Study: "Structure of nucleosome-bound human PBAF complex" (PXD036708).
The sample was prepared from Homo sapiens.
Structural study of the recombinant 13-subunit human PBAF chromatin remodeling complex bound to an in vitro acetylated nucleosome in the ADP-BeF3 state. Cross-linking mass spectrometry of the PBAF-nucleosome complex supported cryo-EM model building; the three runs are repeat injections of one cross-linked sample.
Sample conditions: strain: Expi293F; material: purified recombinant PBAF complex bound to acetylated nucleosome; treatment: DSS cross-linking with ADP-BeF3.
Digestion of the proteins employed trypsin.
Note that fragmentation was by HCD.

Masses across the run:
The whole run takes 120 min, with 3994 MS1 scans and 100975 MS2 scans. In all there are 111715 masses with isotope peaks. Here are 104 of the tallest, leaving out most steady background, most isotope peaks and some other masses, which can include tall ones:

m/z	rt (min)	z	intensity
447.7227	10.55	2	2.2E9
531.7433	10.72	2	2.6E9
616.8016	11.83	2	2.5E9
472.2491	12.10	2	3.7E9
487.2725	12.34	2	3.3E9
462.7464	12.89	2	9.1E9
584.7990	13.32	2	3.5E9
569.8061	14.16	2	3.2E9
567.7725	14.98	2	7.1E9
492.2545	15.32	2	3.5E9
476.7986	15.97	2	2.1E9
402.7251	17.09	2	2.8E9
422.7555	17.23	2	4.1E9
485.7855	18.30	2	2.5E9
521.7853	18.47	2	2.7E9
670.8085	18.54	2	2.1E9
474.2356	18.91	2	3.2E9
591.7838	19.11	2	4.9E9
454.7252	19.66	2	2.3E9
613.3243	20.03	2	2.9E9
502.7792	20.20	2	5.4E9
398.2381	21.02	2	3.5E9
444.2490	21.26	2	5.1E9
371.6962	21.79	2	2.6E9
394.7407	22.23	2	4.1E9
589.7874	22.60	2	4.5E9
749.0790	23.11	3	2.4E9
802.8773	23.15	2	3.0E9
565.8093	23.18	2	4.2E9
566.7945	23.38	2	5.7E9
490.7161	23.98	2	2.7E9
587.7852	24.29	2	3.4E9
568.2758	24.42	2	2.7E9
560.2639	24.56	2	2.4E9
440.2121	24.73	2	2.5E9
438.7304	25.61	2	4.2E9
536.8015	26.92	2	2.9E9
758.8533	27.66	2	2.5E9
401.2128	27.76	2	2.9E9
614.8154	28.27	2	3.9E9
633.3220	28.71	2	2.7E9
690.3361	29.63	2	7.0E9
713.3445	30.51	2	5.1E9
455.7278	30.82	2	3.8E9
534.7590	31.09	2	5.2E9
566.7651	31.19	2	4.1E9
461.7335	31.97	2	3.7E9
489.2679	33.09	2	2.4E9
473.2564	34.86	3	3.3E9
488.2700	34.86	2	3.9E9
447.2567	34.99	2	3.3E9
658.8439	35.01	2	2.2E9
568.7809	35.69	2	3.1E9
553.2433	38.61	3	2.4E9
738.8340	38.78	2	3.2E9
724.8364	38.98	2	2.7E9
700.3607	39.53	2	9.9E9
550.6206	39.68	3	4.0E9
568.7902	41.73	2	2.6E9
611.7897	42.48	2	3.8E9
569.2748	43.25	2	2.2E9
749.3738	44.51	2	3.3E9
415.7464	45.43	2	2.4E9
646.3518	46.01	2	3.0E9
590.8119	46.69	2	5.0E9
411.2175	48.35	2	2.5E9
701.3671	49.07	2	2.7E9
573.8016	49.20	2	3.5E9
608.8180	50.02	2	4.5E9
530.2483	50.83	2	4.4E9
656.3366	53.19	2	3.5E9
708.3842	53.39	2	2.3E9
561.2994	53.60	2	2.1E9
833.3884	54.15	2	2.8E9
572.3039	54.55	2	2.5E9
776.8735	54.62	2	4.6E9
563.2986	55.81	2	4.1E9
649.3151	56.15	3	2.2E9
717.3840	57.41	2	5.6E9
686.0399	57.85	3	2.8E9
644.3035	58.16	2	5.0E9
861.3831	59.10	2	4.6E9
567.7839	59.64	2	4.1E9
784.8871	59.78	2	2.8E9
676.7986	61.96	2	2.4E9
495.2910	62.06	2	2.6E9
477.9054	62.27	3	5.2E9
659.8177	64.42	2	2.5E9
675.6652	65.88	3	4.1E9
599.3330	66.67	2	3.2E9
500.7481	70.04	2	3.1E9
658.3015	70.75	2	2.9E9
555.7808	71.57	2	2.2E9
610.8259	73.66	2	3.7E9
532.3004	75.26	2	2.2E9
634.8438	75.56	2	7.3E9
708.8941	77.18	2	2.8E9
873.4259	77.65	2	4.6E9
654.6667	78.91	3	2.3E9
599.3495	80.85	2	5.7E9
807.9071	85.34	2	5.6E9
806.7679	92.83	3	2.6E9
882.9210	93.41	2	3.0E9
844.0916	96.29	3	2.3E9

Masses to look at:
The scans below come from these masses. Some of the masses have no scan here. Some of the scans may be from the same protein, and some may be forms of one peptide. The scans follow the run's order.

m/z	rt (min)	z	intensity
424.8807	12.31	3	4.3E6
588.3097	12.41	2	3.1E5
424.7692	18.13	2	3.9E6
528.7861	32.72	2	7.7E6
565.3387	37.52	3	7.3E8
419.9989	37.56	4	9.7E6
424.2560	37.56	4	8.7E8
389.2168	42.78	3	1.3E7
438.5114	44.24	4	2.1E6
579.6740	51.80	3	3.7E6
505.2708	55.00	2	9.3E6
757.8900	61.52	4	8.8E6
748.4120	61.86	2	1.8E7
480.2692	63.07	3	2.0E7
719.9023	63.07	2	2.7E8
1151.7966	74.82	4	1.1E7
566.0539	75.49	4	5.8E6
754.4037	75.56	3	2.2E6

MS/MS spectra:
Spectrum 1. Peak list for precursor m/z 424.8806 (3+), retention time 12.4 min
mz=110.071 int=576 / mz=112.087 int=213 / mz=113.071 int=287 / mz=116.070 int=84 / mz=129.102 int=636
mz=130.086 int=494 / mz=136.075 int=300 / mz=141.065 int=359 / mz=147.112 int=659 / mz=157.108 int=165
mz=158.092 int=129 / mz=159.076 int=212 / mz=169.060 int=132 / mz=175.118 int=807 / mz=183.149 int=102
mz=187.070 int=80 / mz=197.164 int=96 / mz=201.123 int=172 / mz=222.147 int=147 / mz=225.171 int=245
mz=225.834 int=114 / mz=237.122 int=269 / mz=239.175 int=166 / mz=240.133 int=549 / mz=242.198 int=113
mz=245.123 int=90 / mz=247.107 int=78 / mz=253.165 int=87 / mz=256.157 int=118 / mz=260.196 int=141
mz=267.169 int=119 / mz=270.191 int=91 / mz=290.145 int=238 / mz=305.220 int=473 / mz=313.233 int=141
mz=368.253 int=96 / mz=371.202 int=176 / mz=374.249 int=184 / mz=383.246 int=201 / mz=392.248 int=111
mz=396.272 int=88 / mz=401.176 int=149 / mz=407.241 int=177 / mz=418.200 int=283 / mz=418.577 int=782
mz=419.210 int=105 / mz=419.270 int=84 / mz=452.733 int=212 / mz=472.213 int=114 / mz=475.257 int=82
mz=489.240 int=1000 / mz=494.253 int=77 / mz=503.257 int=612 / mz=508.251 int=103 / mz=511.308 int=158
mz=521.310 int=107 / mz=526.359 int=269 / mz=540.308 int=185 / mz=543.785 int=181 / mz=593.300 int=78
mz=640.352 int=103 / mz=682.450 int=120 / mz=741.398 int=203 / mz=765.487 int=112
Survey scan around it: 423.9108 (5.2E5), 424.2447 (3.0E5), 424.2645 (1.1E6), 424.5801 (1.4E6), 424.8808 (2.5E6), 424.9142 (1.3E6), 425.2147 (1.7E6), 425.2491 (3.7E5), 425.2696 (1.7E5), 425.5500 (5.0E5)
Assignments: imm. H = 110.071; imm. R-NH3 = 112.087; imm. Y = 136.075; y1-H2O = 157.108; y1-NH3 = 158.092; a2 = 159.076; b2-H2O = 169.060; y1 = 175.118; b2 = 187.070; y4^2 = 256.157; y6^2 = 371.202; y3 = 374.249; precursor-NH3^3 = 419.210; y7^2 = 452.733; y8^2 = 494.253; y4 = 511.308; y9^2 = 543.785; y5 = 640.352; y6 = 741.398
Best hit: DAVT[-18.0106]YTEHAKR
ID confidence: more likely than not, 65%
Other candidates: D[-18.0106]AVTYTEHAKR, less likely, 20%

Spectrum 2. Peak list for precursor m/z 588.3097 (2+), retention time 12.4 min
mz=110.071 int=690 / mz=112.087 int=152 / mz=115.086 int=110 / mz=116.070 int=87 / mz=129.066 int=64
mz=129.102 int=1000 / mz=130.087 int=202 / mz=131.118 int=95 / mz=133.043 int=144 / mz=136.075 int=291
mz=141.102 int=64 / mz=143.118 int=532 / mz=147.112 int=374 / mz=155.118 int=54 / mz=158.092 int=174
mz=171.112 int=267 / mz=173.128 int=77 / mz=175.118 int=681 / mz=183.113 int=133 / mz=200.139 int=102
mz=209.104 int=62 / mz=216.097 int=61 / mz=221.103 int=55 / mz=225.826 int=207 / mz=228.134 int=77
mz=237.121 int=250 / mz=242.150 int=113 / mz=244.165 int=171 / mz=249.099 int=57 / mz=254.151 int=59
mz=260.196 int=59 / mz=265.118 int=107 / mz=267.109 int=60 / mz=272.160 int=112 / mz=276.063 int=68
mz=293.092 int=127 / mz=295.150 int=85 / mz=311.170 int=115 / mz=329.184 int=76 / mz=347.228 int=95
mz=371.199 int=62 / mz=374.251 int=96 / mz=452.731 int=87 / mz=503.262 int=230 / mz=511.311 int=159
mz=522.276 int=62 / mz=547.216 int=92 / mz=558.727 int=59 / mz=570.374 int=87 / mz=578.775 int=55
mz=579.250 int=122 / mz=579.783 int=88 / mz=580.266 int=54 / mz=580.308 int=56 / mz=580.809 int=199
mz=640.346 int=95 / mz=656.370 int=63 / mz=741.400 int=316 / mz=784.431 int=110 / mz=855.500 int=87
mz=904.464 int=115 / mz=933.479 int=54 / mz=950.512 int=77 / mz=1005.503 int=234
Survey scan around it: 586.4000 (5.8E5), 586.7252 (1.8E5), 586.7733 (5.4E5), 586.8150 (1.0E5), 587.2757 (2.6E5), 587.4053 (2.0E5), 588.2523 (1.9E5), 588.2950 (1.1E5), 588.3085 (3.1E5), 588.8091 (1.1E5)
Assignments: imm. H = 110.071; imm. R-NH3 = 112.087; imm. Y = 136.075; a2 = 143.118; y1-NH3 = 158.092; b2 = 171.112; y1 = 175.118; internal AK = 200.139; internal HA = 209.104; internal TY-CO = 237.121; a3 = 244.165; internal EH-H2O = 249.099; b3-H2O = 254.151; internal TY = 265.118; internal EH = 267.109; b3 = 272.160; y6^2 = 371.199; y3 = 374.251; y7^2 = 452.731; y8^2 = 503.262; y4 = 511.311; y5 = 640.346; y6 = 741.400; y7 = 904.464; y8 = 1005.503
Best hit: AVTYTEHAKR
ID confidence: almost certain, 99%

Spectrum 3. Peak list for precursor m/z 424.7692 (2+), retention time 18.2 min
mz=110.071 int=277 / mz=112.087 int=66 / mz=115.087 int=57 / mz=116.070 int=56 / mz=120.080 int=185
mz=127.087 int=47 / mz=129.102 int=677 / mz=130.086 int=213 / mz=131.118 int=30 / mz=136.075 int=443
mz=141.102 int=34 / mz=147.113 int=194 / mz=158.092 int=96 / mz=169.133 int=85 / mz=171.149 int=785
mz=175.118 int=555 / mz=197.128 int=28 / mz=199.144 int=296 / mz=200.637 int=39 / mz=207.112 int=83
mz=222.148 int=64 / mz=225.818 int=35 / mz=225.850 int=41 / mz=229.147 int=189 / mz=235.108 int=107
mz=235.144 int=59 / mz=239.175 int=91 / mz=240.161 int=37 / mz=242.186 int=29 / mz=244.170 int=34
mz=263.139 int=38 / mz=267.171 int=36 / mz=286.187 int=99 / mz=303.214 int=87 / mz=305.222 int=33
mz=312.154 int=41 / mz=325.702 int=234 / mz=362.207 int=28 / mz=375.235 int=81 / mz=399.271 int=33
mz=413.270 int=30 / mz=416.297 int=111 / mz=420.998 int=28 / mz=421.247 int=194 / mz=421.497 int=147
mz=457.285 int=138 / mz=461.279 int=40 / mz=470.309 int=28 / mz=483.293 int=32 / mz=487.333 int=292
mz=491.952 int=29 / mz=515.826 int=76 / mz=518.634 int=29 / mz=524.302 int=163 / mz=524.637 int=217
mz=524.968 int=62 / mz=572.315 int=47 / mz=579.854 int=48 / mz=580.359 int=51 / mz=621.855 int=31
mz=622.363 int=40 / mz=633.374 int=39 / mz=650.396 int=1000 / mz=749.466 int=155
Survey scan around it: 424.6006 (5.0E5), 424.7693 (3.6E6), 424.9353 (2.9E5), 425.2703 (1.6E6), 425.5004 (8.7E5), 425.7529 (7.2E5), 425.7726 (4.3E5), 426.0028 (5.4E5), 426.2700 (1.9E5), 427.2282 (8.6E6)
Assignments: imm. R-NH3 = 112.087; imm. Y = 136.075; y1-NH3 = 158.092; a2 = 171.149; y1 = 175.118; b2 = 199.144; internal YA-CO = 207.112; internal YA = 235.108; internal VY-CO = 235.144; internal LK = 242.186; y4^2 = 244.170; internal VY = 263.139; y2-NH3 = 286.187; y2 = 303.214; y5^2 = 325.702; b3 = 362.207; y6^2 = 375.235; y3-NH3 = 399.271; y3 = 416.297; y4-NH3 = 470.309; y4 = 487.333; y5-NH3 = 633.374; y5 = 650.396; y6 = 749.466
Best hit: VVYALKR
ID confidence: almost certain, 99%

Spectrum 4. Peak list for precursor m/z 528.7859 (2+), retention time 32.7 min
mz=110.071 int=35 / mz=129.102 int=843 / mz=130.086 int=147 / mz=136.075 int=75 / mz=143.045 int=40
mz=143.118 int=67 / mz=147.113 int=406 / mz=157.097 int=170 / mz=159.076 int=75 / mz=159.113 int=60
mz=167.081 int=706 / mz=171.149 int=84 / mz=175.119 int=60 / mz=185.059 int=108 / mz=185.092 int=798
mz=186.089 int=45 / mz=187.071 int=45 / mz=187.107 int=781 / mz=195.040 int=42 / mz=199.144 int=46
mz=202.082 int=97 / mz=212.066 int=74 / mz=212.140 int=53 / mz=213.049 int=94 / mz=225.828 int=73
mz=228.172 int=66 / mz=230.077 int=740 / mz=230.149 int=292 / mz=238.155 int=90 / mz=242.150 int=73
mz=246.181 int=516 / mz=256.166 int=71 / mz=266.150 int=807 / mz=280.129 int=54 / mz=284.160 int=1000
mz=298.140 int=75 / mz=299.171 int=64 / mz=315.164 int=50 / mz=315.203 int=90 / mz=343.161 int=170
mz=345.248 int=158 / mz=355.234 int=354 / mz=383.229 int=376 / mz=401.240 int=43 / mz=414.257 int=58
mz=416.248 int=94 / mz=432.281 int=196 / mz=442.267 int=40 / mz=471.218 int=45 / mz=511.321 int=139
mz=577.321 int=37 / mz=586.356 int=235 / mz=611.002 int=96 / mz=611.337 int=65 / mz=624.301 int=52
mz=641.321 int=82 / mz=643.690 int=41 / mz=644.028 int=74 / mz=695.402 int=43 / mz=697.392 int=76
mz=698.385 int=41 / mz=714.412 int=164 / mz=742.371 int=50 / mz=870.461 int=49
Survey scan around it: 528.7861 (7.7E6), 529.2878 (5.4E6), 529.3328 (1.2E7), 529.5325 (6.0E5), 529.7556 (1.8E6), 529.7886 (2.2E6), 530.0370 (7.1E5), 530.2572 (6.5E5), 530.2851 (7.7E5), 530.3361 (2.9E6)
Assignments: y2 = 187.107; a2 = 202.082; b2-H2O = 212.066; b2-NH3 = 213.049; b2 = 230.077; y5-H2O^2 = 256.166; internal IQG = 299.171; a3 = 315.164; y3 = 315.203; b3 = 343.161; y8^2 = 414.257; y4 = 416.248; b4 = 471.218; y5-H2O = 511.321; y6 = 586.356; b6-NH3 = 624.301; b6 = 641.321; y7-NH3 = 697.392; y7 = 714.412; b7 = 742.371; b8 = 870.461
Best hit: DNIQGITKPA
ID confidence: almost certain, 99%

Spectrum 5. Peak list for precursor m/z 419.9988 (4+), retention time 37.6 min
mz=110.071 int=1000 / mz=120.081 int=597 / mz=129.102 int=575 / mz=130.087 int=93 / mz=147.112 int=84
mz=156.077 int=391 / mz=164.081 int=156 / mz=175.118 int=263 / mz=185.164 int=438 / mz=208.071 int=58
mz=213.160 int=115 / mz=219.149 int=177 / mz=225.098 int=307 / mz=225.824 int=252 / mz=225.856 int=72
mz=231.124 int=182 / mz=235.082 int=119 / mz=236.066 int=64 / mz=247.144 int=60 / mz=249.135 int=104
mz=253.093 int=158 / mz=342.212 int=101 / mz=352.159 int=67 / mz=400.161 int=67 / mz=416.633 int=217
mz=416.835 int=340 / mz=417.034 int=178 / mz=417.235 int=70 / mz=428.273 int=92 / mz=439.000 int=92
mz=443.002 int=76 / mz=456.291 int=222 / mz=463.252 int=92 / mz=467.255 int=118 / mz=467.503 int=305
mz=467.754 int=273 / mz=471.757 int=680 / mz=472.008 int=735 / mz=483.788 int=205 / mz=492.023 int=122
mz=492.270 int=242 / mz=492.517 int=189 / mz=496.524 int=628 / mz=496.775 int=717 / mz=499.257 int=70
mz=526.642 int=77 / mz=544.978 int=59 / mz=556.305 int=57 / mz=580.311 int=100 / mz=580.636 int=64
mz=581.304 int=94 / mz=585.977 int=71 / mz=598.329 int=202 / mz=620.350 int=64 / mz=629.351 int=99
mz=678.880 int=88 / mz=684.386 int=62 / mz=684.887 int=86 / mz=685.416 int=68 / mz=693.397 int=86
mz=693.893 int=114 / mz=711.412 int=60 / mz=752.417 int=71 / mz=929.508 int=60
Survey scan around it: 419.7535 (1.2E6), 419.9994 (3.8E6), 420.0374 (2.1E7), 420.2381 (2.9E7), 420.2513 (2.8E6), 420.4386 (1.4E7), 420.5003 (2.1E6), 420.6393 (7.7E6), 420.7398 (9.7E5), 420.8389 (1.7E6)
Assignments: y1 = 175.118; a2 = 185.164; b2 = 213.160; y3-NH3 = 342.212; y8^2 = 428.273; y4 = 456.291; b4-NH3 = 467.255; y9^2 = 483.788; b9^2 = 496.775; y14^3 = 526.642; b5-NH3 = 581.304; b5 = 598.329; b6-H2O = 693.397; b6 = 711.412
Best hit: VLRDNIQ[-17.0265]GITKPAIR
ID confidence: highly likely, 90%

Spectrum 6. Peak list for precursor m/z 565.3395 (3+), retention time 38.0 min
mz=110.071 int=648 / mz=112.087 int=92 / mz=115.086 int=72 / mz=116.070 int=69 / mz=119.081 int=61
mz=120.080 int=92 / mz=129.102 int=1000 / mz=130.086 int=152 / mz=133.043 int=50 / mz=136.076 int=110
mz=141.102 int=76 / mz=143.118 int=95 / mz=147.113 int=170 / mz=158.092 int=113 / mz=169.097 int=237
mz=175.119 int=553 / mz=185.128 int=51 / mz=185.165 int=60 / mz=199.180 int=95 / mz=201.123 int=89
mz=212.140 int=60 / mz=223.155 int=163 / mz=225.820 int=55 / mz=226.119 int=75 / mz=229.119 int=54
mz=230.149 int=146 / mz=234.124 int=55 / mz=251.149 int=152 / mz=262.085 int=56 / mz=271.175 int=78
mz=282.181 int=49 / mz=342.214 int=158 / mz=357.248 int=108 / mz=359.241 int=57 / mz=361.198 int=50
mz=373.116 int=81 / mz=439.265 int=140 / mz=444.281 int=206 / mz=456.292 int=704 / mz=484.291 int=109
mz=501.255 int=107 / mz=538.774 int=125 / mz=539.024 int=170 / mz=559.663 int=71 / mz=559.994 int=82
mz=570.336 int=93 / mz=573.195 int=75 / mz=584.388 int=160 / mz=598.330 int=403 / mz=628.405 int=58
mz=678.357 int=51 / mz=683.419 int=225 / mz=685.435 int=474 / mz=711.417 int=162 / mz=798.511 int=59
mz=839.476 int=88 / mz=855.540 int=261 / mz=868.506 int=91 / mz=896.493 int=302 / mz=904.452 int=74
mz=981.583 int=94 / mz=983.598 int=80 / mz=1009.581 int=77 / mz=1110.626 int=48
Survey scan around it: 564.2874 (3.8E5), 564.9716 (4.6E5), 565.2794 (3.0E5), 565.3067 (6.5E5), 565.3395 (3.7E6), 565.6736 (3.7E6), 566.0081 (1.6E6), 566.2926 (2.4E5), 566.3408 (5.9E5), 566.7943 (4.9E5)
Against scan 5, the neutral mass is about 17.03 Da heavier. Recurring here: scan 5's b5, b6, y1 and y4.
Assignments: imm. R-NH3 = 112.087; internal PA-CO = 141.102; y1-NH3 = 158.092; internal PA = 169.097; y1 = 175.119; internal AI = 185.128; a2 = 185.165; internal TK-H2O = 212.140; internal TK = 230.149; y2-NH3 = 271.175; internal PAI = 282.181; y3-NH3 = 342.214; y3 = 359.241; y4-NH3 = 439.265; y4 = 456.292; b4 = 484.291; precursor-NH3^3 = 559.663; precursor-NH3^3 M+1 = 559.994; a5 = 570.336; y5 = 584.388; b5 = 598.330; a6 = 683.419; y6 = 685.435; b6 = 711.417; b7 = 839.476; y8 = 855.540; b8 = 896.493; a9 = 981.583; y9 = 983.598; b9 = 1009.581; b10 = 1110.626
Best hit: VLRDNIQGITKPAIR
ID confidence: almost certain, 99%

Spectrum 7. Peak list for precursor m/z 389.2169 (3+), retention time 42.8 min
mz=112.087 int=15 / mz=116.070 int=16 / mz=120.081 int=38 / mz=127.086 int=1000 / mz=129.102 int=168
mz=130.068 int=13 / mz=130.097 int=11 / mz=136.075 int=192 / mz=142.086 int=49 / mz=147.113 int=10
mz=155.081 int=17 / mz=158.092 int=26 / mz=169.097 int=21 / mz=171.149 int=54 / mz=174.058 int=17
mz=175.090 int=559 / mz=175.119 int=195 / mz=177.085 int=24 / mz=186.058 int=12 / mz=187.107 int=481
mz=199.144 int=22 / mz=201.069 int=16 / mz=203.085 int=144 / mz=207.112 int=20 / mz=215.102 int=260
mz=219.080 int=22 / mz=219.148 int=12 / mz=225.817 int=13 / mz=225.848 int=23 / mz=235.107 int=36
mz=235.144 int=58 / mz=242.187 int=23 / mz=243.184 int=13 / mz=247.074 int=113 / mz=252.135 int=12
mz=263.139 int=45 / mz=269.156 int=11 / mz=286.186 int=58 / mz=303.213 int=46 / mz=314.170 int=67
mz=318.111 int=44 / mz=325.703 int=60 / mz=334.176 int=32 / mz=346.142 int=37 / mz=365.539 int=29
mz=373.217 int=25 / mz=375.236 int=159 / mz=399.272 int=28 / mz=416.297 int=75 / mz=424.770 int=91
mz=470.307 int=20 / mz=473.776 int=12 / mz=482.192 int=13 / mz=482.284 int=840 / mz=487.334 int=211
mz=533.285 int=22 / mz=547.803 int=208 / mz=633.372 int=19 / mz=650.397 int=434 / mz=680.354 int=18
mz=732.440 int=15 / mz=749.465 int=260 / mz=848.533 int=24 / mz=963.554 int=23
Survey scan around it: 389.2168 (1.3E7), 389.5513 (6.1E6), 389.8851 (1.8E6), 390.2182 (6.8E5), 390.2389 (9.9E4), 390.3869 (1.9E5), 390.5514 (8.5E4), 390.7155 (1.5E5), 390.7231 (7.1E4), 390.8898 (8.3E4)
Against scan 3, the neutral mass is about 317.11 Da heavier. The peaks in common include scan 3's y1, y2, y3, y4, y5, y5^2, y6 and y6^2.
Assignments: imm. R-NH3 = 112.087; imm. Y = 136.075; y1-NH3 = 158.092; internal VV-CO = 171.149; a2 = 175.090; y1 = 175.119; internal DV-CO = 187.107; internal VV = 199.144; b2 = 203.085; internal YA-CO = 207.112; internal DV = 215.102; internal MD-CO = 219.080; internal YA = 235.107; internal VY-CO = 235.144; internal LK = 242.187; internal MD = 247.074; internal VY = 263.139; y2-NH3 = 286.186; y2 = 303.213; internal DVV = 314.170; b3 = 318.111; y5^2 = 325.703; internal VYA = 334.176; internal MDV = 346.142; y9^3 = 365.539; y6^2 = 375.236; y3-NH3 = 399.272; y3 = 416.297; y7^2 = 424.770; y4-NH3 = 470.307; y8^2 = 482.284; y4 = 487.334; y9^2 = 547.803; y5-NH3 = 633.372; y5 = 650.397; y6-NH3 = 732.440; y6 = 749.465; y7 = 848.533; y8 = 963.554
Best hit: AMDVVYALKR
ID confidence: almost certain, 99%

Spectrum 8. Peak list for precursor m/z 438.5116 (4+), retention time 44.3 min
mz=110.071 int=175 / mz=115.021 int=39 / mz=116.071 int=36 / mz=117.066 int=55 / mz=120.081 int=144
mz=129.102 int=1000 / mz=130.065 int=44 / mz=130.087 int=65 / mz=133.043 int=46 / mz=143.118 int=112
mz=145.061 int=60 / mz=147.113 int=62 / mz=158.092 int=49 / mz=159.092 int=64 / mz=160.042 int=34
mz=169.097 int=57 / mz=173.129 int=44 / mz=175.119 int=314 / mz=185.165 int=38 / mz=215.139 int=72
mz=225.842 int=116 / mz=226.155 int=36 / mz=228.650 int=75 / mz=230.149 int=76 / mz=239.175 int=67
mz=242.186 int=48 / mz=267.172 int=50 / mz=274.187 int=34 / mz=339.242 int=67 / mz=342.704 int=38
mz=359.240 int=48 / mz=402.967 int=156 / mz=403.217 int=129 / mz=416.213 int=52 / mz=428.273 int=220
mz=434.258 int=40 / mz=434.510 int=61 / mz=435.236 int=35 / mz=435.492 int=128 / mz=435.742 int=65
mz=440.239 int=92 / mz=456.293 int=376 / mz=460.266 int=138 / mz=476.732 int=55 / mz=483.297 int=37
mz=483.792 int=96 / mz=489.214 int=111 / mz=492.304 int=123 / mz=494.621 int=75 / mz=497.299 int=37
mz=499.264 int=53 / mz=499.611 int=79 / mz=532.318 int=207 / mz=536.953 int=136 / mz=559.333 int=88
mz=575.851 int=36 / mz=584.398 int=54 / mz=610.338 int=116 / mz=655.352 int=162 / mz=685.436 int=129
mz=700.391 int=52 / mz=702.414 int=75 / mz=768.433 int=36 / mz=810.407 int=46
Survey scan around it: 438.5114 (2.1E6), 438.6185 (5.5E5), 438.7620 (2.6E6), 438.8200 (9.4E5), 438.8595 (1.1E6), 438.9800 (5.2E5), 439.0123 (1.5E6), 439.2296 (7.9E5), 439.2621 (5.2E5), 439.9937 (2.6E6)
Against scan 6, the neutral mass is about 57.02 Da heavier. Shared peaks include scan 6's y1, y3, y4 and y6. Shifted by that mass: that scan's b5 to 655.352, b6 to 768.433.
Assignments: a1 = 129.102; y1-NH3 = 158.092; internal PA = 169.097; y1 = 175.119; internal IT = 215.139; internal KP = 226.155; y4^2 = 228.650; internal TK = 230.149; a2 = 242.186; y3 = 359.240; y8^2 = 428.273; precursor-NH3^4 = 434.258; precursor-NH3^4 M+1 = 434.510; b7-NH3^2 = 440.239; y4 = 456.293; y9-H2O^2 = 483.297; y9-NH3^2 = 483.792; y9^2 = 492.304; y13^3 = 494.621; internal LRDN = 499.264; y14^3 = 532.318; b5 = 655.352; y6 = 685.436; b6 = 768.433
Best hit: [+57.0215]-VLRDNIQGITKPAIR
ID confidence: more likely than not, 75%
Other candidates: VLRD[+57.0215]NIQGITKPAIR, less likely, 10%

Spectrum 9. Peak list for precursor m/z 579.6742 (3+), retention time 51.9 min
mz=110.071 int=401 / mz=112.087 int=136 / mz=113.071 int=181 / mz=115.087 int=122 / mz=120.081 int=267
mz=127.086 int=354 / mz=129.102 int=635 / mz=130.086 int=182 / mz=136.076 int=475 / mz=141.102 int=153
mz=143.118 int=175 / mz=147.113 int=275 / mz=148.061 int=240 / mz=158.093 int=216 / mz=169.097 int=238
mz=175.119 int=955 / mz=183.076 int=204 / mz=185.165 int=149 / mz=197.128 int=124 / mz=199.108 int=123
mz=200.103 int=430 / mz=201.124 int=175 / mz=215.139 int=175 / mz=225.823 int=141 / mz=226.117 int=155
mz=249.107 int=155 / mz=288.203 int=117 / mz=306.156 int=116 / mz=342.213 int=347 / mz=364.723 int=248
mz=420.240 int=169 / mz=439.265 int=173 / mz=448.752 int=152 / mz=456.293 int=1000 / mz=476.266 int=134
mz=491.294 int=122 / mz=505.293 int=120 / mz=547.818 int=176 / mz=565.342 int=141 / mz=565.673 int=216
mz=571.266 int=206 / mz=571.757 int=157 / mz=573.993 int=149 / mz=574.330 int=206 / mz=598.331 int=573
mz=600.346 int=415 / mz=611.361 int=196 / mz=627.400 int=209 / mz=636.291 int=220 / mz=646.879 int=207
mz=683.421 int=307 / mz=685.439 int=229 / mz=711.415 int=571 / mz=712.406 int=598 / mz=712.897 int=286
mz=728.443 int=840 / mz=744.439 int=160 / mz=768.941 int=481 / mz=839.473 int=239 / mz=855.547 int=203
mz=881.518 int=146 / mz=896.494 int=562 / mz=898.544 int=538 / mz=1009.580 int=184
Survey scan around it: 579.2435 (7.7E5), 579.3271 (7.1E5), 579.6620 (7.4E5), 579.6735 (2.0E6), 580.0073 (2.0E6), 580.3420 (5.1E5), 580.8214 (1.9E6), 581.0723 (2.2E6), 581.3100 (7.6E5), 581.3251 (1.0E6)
Compared with scan 6, the neutral mass is about 43.00 Da heavier. Recurring here: that scan's b5, b6, b7, b8, b9, y1 and y4. Moved by the same mass: that scan's y5 to 627.400, y6 to 728.443, y8 to 898.544.
Assignments: imm. R-NH3 = 112.087; internal PA-CO = 141.102; y1-NH3 = 158.093; internal PA = 169.097; y1 = 175.119; a2 = 185.165; internal IT-H2O = 197.128; internal IT = 215.139; y2 = 288.203; y3-NH3 = 342.213; y6^2 = 364.723; b7^2 = 420.240; y4-NH3 = 439.265; b8^2 = 448.752; y4 = 456.293; b9^2 = 505.293; b5 = 598.331; y5 = 627.400; a6 = 683.421; b6 = 711.415; y6 = 728.443; b7 = 839.473; y8-NH3 = 881.518; b8 = 896.494; y8 = 898.544; b9 = 1009.580
Best hit: VLRDNIQGITK[+43.0058]PAIR
ID confidence: highly likely, 90%

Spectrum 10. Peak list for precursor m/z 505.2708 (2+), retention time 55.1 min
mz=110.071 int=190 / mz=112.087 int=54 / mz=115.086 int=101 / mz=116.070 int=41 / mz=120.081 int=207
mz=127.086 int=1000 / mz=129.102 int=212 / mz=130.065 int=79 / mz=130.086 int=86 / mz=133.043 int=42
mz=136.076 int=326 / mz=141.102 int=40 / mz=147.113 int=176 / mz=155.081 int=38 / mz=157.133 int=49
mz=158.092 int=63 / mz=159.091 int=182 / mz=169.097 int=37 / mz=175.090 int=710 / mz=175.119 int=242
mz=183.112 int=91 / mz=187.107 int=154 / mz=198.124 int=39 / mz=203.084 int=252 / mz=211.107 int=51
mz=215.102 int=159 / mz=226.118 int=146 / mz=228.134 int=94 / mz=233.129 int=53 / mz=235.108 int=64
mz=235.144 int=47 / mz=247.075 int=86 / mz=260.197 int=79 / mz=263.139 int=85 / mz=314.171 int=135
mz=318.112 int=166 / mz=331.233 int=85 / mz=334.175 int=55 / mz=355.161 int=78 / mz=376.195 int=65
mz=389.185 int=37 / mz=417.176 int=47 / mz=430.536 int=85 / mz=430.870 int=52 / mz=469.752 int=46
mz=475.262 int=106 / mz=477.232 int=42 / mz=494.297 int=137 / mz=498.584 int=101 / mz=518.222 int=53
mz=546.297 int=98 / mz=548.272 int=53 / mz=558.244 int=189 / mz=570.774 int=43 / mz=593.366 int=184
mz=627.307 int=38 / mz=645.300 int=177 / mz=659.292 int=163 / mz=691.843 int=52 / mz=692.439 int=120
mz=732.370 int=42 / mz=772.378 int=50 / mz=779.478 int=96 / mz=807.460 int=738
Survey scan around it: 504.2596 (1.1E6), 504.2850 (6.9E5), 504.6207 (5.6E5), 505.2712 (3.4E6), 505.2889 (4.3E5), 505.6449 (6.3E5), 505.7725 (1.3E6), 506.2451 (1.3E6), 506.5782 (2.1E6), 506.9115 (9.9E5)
Against scan 7, this peptide measures about 156.10 Da lighter. Recurring here: that scan's b2 and b3. Moved by the same mass: that scan's y2 to 147.113 (y1 here), y3 to 260.197 (y2 here), y4 to 331.233 (y3 here), y5 to 494.297 (y4 here), y6 to 593.366 (y5 here).
Assignments: y1-H2O = 129.102; y1-NH3 = 130.086; imm. Y = 136.076; y1 = 147.113; a2 = 175.090; b2 = 203.084; y2 = 260.197; internal DVV = 314.171; b3 = 318.112; y3 = 331.233; internal VYA = 334.175; a4 = 389.185; b4 = 417.176; y8^2 = 469.752; internal DVVY = 477.232; y4 = 494.297; y5 = 593.366; y6 = 692.439; y7 = 807.460
Best hit: AMDVVYALK
ID confidence: almost certain, 99%

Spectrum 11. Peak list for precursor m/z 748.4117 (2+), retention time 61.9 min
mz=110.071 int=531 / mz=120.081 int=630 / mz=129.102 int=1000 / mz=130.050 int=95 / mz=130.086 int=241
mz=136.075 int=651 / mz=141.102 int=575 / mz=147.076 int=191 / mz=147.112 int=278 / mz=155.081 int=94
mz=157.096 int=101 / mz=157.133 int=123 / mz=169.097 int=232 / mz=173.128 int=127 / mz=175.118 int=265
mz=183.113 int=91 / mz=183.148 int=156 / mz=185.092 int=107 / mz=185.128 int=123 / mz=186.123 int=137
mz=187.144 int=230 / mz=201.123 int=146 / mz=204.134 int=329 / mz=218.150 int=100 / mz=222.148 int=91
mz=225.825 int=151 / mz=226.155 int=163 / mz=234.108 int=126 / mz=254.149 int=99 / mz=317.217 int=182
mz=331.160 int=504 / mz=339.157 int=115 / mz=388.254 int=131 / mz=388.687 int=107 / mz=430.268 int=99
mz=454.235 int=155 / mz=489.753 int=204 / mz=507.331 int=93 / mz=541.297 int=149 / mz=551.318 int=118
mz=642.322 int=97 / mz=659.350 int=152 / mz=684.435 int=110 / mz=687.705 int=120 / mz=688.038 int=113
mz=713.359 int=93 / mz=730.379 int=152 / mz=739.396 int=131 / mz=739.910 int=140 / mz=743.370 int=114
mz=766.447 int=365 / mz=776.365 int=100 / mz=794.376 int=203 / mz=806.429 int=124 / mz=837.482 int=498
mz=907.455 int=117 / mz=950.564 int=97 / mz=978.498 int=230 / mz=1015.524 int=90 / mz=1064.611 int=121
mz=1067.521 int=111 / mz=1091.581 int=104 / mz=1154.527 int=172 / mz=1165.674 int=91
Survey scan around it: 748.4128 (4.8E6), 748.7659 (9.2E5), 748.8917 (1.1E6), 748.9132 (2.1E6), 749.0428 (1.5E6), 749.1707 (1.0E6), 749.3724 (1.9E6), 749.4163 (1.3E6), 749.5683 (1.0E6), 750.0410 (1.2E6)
Assignments: none made
Best hit: no reliable match

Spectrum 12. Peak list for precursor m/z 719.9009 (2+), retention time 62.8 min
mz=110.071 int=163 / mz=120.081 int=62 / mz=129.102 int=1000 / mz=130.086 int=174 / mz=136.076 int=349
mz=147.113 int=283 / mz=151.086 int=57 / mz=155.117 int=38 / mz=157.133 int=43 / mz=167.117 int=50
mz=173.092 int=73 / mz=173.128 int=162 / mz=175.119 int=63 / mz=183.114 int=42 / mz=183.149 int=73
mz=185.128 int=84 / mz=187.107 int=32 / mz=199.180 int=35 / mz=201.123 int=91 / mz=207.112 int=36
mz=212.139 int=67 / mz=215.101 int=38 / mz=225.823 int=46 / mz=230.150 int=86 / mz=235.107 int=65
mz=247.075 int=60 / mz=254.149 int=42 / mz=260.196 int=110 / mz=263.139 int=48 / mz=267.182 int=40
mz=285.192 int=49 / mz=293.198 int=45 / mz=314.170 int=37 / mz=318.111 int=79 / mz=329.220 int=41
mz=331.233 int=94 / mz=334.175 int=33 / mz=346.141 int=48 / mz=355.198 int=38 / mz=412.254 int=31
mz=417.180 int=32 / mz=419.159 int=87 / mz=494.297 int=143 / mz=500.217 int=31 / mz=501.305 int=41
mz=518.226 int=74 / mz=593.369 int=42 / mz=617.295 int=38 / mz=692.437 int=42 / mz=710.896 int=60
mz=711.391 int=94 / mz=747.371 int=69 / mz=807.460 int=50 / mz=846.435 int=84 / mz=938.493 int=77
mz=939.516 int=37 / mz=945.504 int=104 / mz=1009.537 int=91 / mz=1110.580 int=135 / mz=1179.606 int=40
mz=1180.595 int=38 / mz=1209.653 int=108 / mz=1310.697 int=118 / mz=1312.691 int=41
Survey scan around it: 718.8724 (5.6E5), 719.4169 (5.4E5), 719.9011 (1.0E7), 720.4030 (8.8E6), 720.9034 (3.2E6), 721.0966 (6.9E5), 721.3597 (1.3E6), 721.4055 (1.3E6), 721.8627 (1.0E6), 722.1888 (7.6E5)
Compared with scan 10, this peptide measures about 429.26 Da heavier. The peaks in common include scan 10's y1, y2, y3, y4, y5, y6 and y7. Moved by the same mass: that scan's b3 to 747.371 (b7 here), b4 to 846.435 (b8 here).
Assignments: y1-H2O = 129.102; y1-NH3 = 130.086; imm. Y = 136.076; y1 = 147.113; internal AL-CO = 157.133; internal TA = 173.092; internal TV-CO = 173.128; internal TV-H2O = 183.114; internal AL = 185.128; internal DV-CO = 187.107; internal TV = 201.123; internal YA-CO = 207.112; b2-H2O = 212.139; internal DV = 215.101; b2 = 230.150; internal YA = 235.107; internal MD = 247.075; y2 = 260.196; internal VY = 263.139; internal DVV = 314.170; internal AMD = 318.111; b3 = 329.220; y3 = 331.233; internal VYA = 334.175; internal MDV = 346.141; b4-H2O = 412.254; internal AMDV = 417.180; internal TAMD = 419.159; y4 = 494.297; b5 = 501.305; y5 = 593.369; y6 = 692.437; precursor-H2O^2 = 710.896; precursor-NH3^2 = 711.391; b7 = 747.371; y7 = 807.460; b8 = 846.435; y8 = 938.493; b9 = 945.504; y9 = 1009.537; y10 = 1110.580; b11 = 1179.606; y11 = 1209.653; y12 = 1310.697
Best hit: KTVTAMDVVYALK
ID confidence: almost certain, 99%

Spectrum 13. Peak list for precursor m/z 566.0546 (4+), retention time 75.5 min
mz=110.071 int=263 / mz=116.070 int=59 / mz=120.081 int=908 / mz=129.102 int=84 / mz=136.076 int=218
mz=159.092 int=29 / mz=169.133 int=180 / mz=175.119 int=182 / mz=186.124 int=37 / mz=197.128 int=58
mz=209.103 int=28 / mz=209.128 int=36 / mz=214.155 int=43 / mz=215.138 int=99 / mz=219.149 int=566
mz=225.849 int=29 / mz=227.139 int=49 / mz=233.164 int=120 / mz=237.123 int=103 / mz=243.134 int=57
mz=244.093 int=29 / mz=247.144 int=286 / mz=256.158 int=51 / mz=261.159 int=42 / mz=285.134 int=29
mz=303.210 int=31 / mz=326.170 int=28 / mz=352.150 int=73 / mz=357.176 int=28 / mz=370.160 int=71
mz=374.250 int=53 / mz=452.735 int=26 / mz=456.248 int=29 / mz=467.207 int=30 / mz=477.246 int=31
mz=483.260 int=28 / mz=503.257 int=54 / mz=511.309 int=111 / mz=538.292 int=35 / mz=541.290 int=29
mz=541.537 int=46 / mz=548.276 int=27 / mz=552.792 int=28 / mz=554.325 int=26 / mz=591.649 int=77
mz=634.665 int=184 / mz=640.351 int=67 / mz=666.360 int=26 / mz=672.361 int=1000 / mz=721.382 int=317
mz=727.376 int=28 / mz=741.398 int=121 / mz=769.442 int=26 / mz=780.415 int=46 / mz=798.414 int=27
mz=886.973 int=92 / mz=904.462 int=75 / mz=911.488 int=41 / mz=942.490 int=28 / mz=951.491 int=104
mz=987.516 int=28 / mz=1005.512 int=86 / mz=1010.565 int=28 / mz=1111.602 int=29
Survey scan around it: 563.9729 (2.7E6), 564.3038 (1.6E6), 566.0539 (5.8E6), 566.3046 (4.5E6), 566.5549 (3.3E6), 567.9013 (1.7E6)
Compared with scan 2, this peptide measures about 1085.58 Da heavier. Shared peaks include that scan's y3, y4, y5, y6, y7, y7^2, y8 and y8^2.
Assignments: imm. H = 110.071; imm. F = 120.081; imm. Y = 136.076; y1 = 175.119; internal HA = 209.103; internal LE-CO = 215.138; a2 = 219.149; internal FL-CO = 233.164; internal LE = 243.134; internal EN = 244.093; b2 = 247.144; y4^2 = 256.158; internal FL = 261.159; y2 = 303.210; internal LEN = 357.176; y3 = 374.250; y7^2 = 452.735; internal LENV = 456.248; y8^2 = 503.257; y4 = 511.309; y18^4 = 541.290; y18^4 M+1 = 541.537; y9^2 = 552.792; y15^3 = 591.649; y16^3 = 634.665; y5 = 640.351; y17^3 = 672.361; y18^3 = 721.382; y6 = 741.398; y13^2 = 780.415; y15^2 = 886.973; y7 = 904.462; y16-H2O^2 = 942.490; y16^2 = 951.491; y8 = 1005.512
Best hit: VFLENVIRDAVTYTEHAKR
ID confidence: almost certain, 99%

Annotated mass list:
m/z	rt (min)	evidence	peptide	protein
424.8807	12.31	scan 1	DAVT[-18.0106]YTEHAKR (uncertain)	H4C1, if the peptide is right
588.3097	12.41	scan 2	AVTYTEHAKR	H4C1
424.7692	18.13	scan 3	VVYALKR	H4C1
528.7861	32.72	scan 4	DNIQGITKPA	H4C1
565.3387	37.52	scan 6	VLRDNIQGITKPAIR	H4C1
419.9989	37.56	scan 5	VLRDNIQ[-17.0265]GITKPAIR	H4C1
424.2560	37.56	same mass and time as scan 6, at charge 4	VLRDNIQGITKPAIR	H4C1
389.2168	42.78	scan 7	AMDVVYALKR	H4C1
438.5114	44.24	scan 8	[+57.0215]-VLRDNIQGITKPAIR (site uncertain)	H4C1
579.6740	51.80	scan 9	VLRDNIQGITK[+43.0058]PAIR	H4C1
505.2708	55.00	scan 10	AMDVVYALK	H4C1
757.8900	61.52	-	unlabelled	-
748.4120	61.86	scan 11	unlabelled	-
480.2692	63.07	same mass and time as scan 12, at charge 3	KTVTAMDVVYALK	H4C1
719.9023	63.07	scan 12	KTVTAMDVVYALK	H4C1
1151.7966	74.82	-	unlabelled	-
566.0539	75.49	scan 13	VFLENVIRDAVTYTEHAKR	H4C1
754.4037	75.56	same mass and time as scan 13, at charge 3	VFLENVIRDAVTYTEHAKR	H4C1

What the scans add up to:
- Scans 2, 3, 4, 5, 6, 7, 8, 9, 10, 12 and 13: 8 peptides of Histone H4 (H4C1, P62805). These scans cover residues 22-36 and 61-93 of its 103 residues. Scan 1 may belong here too.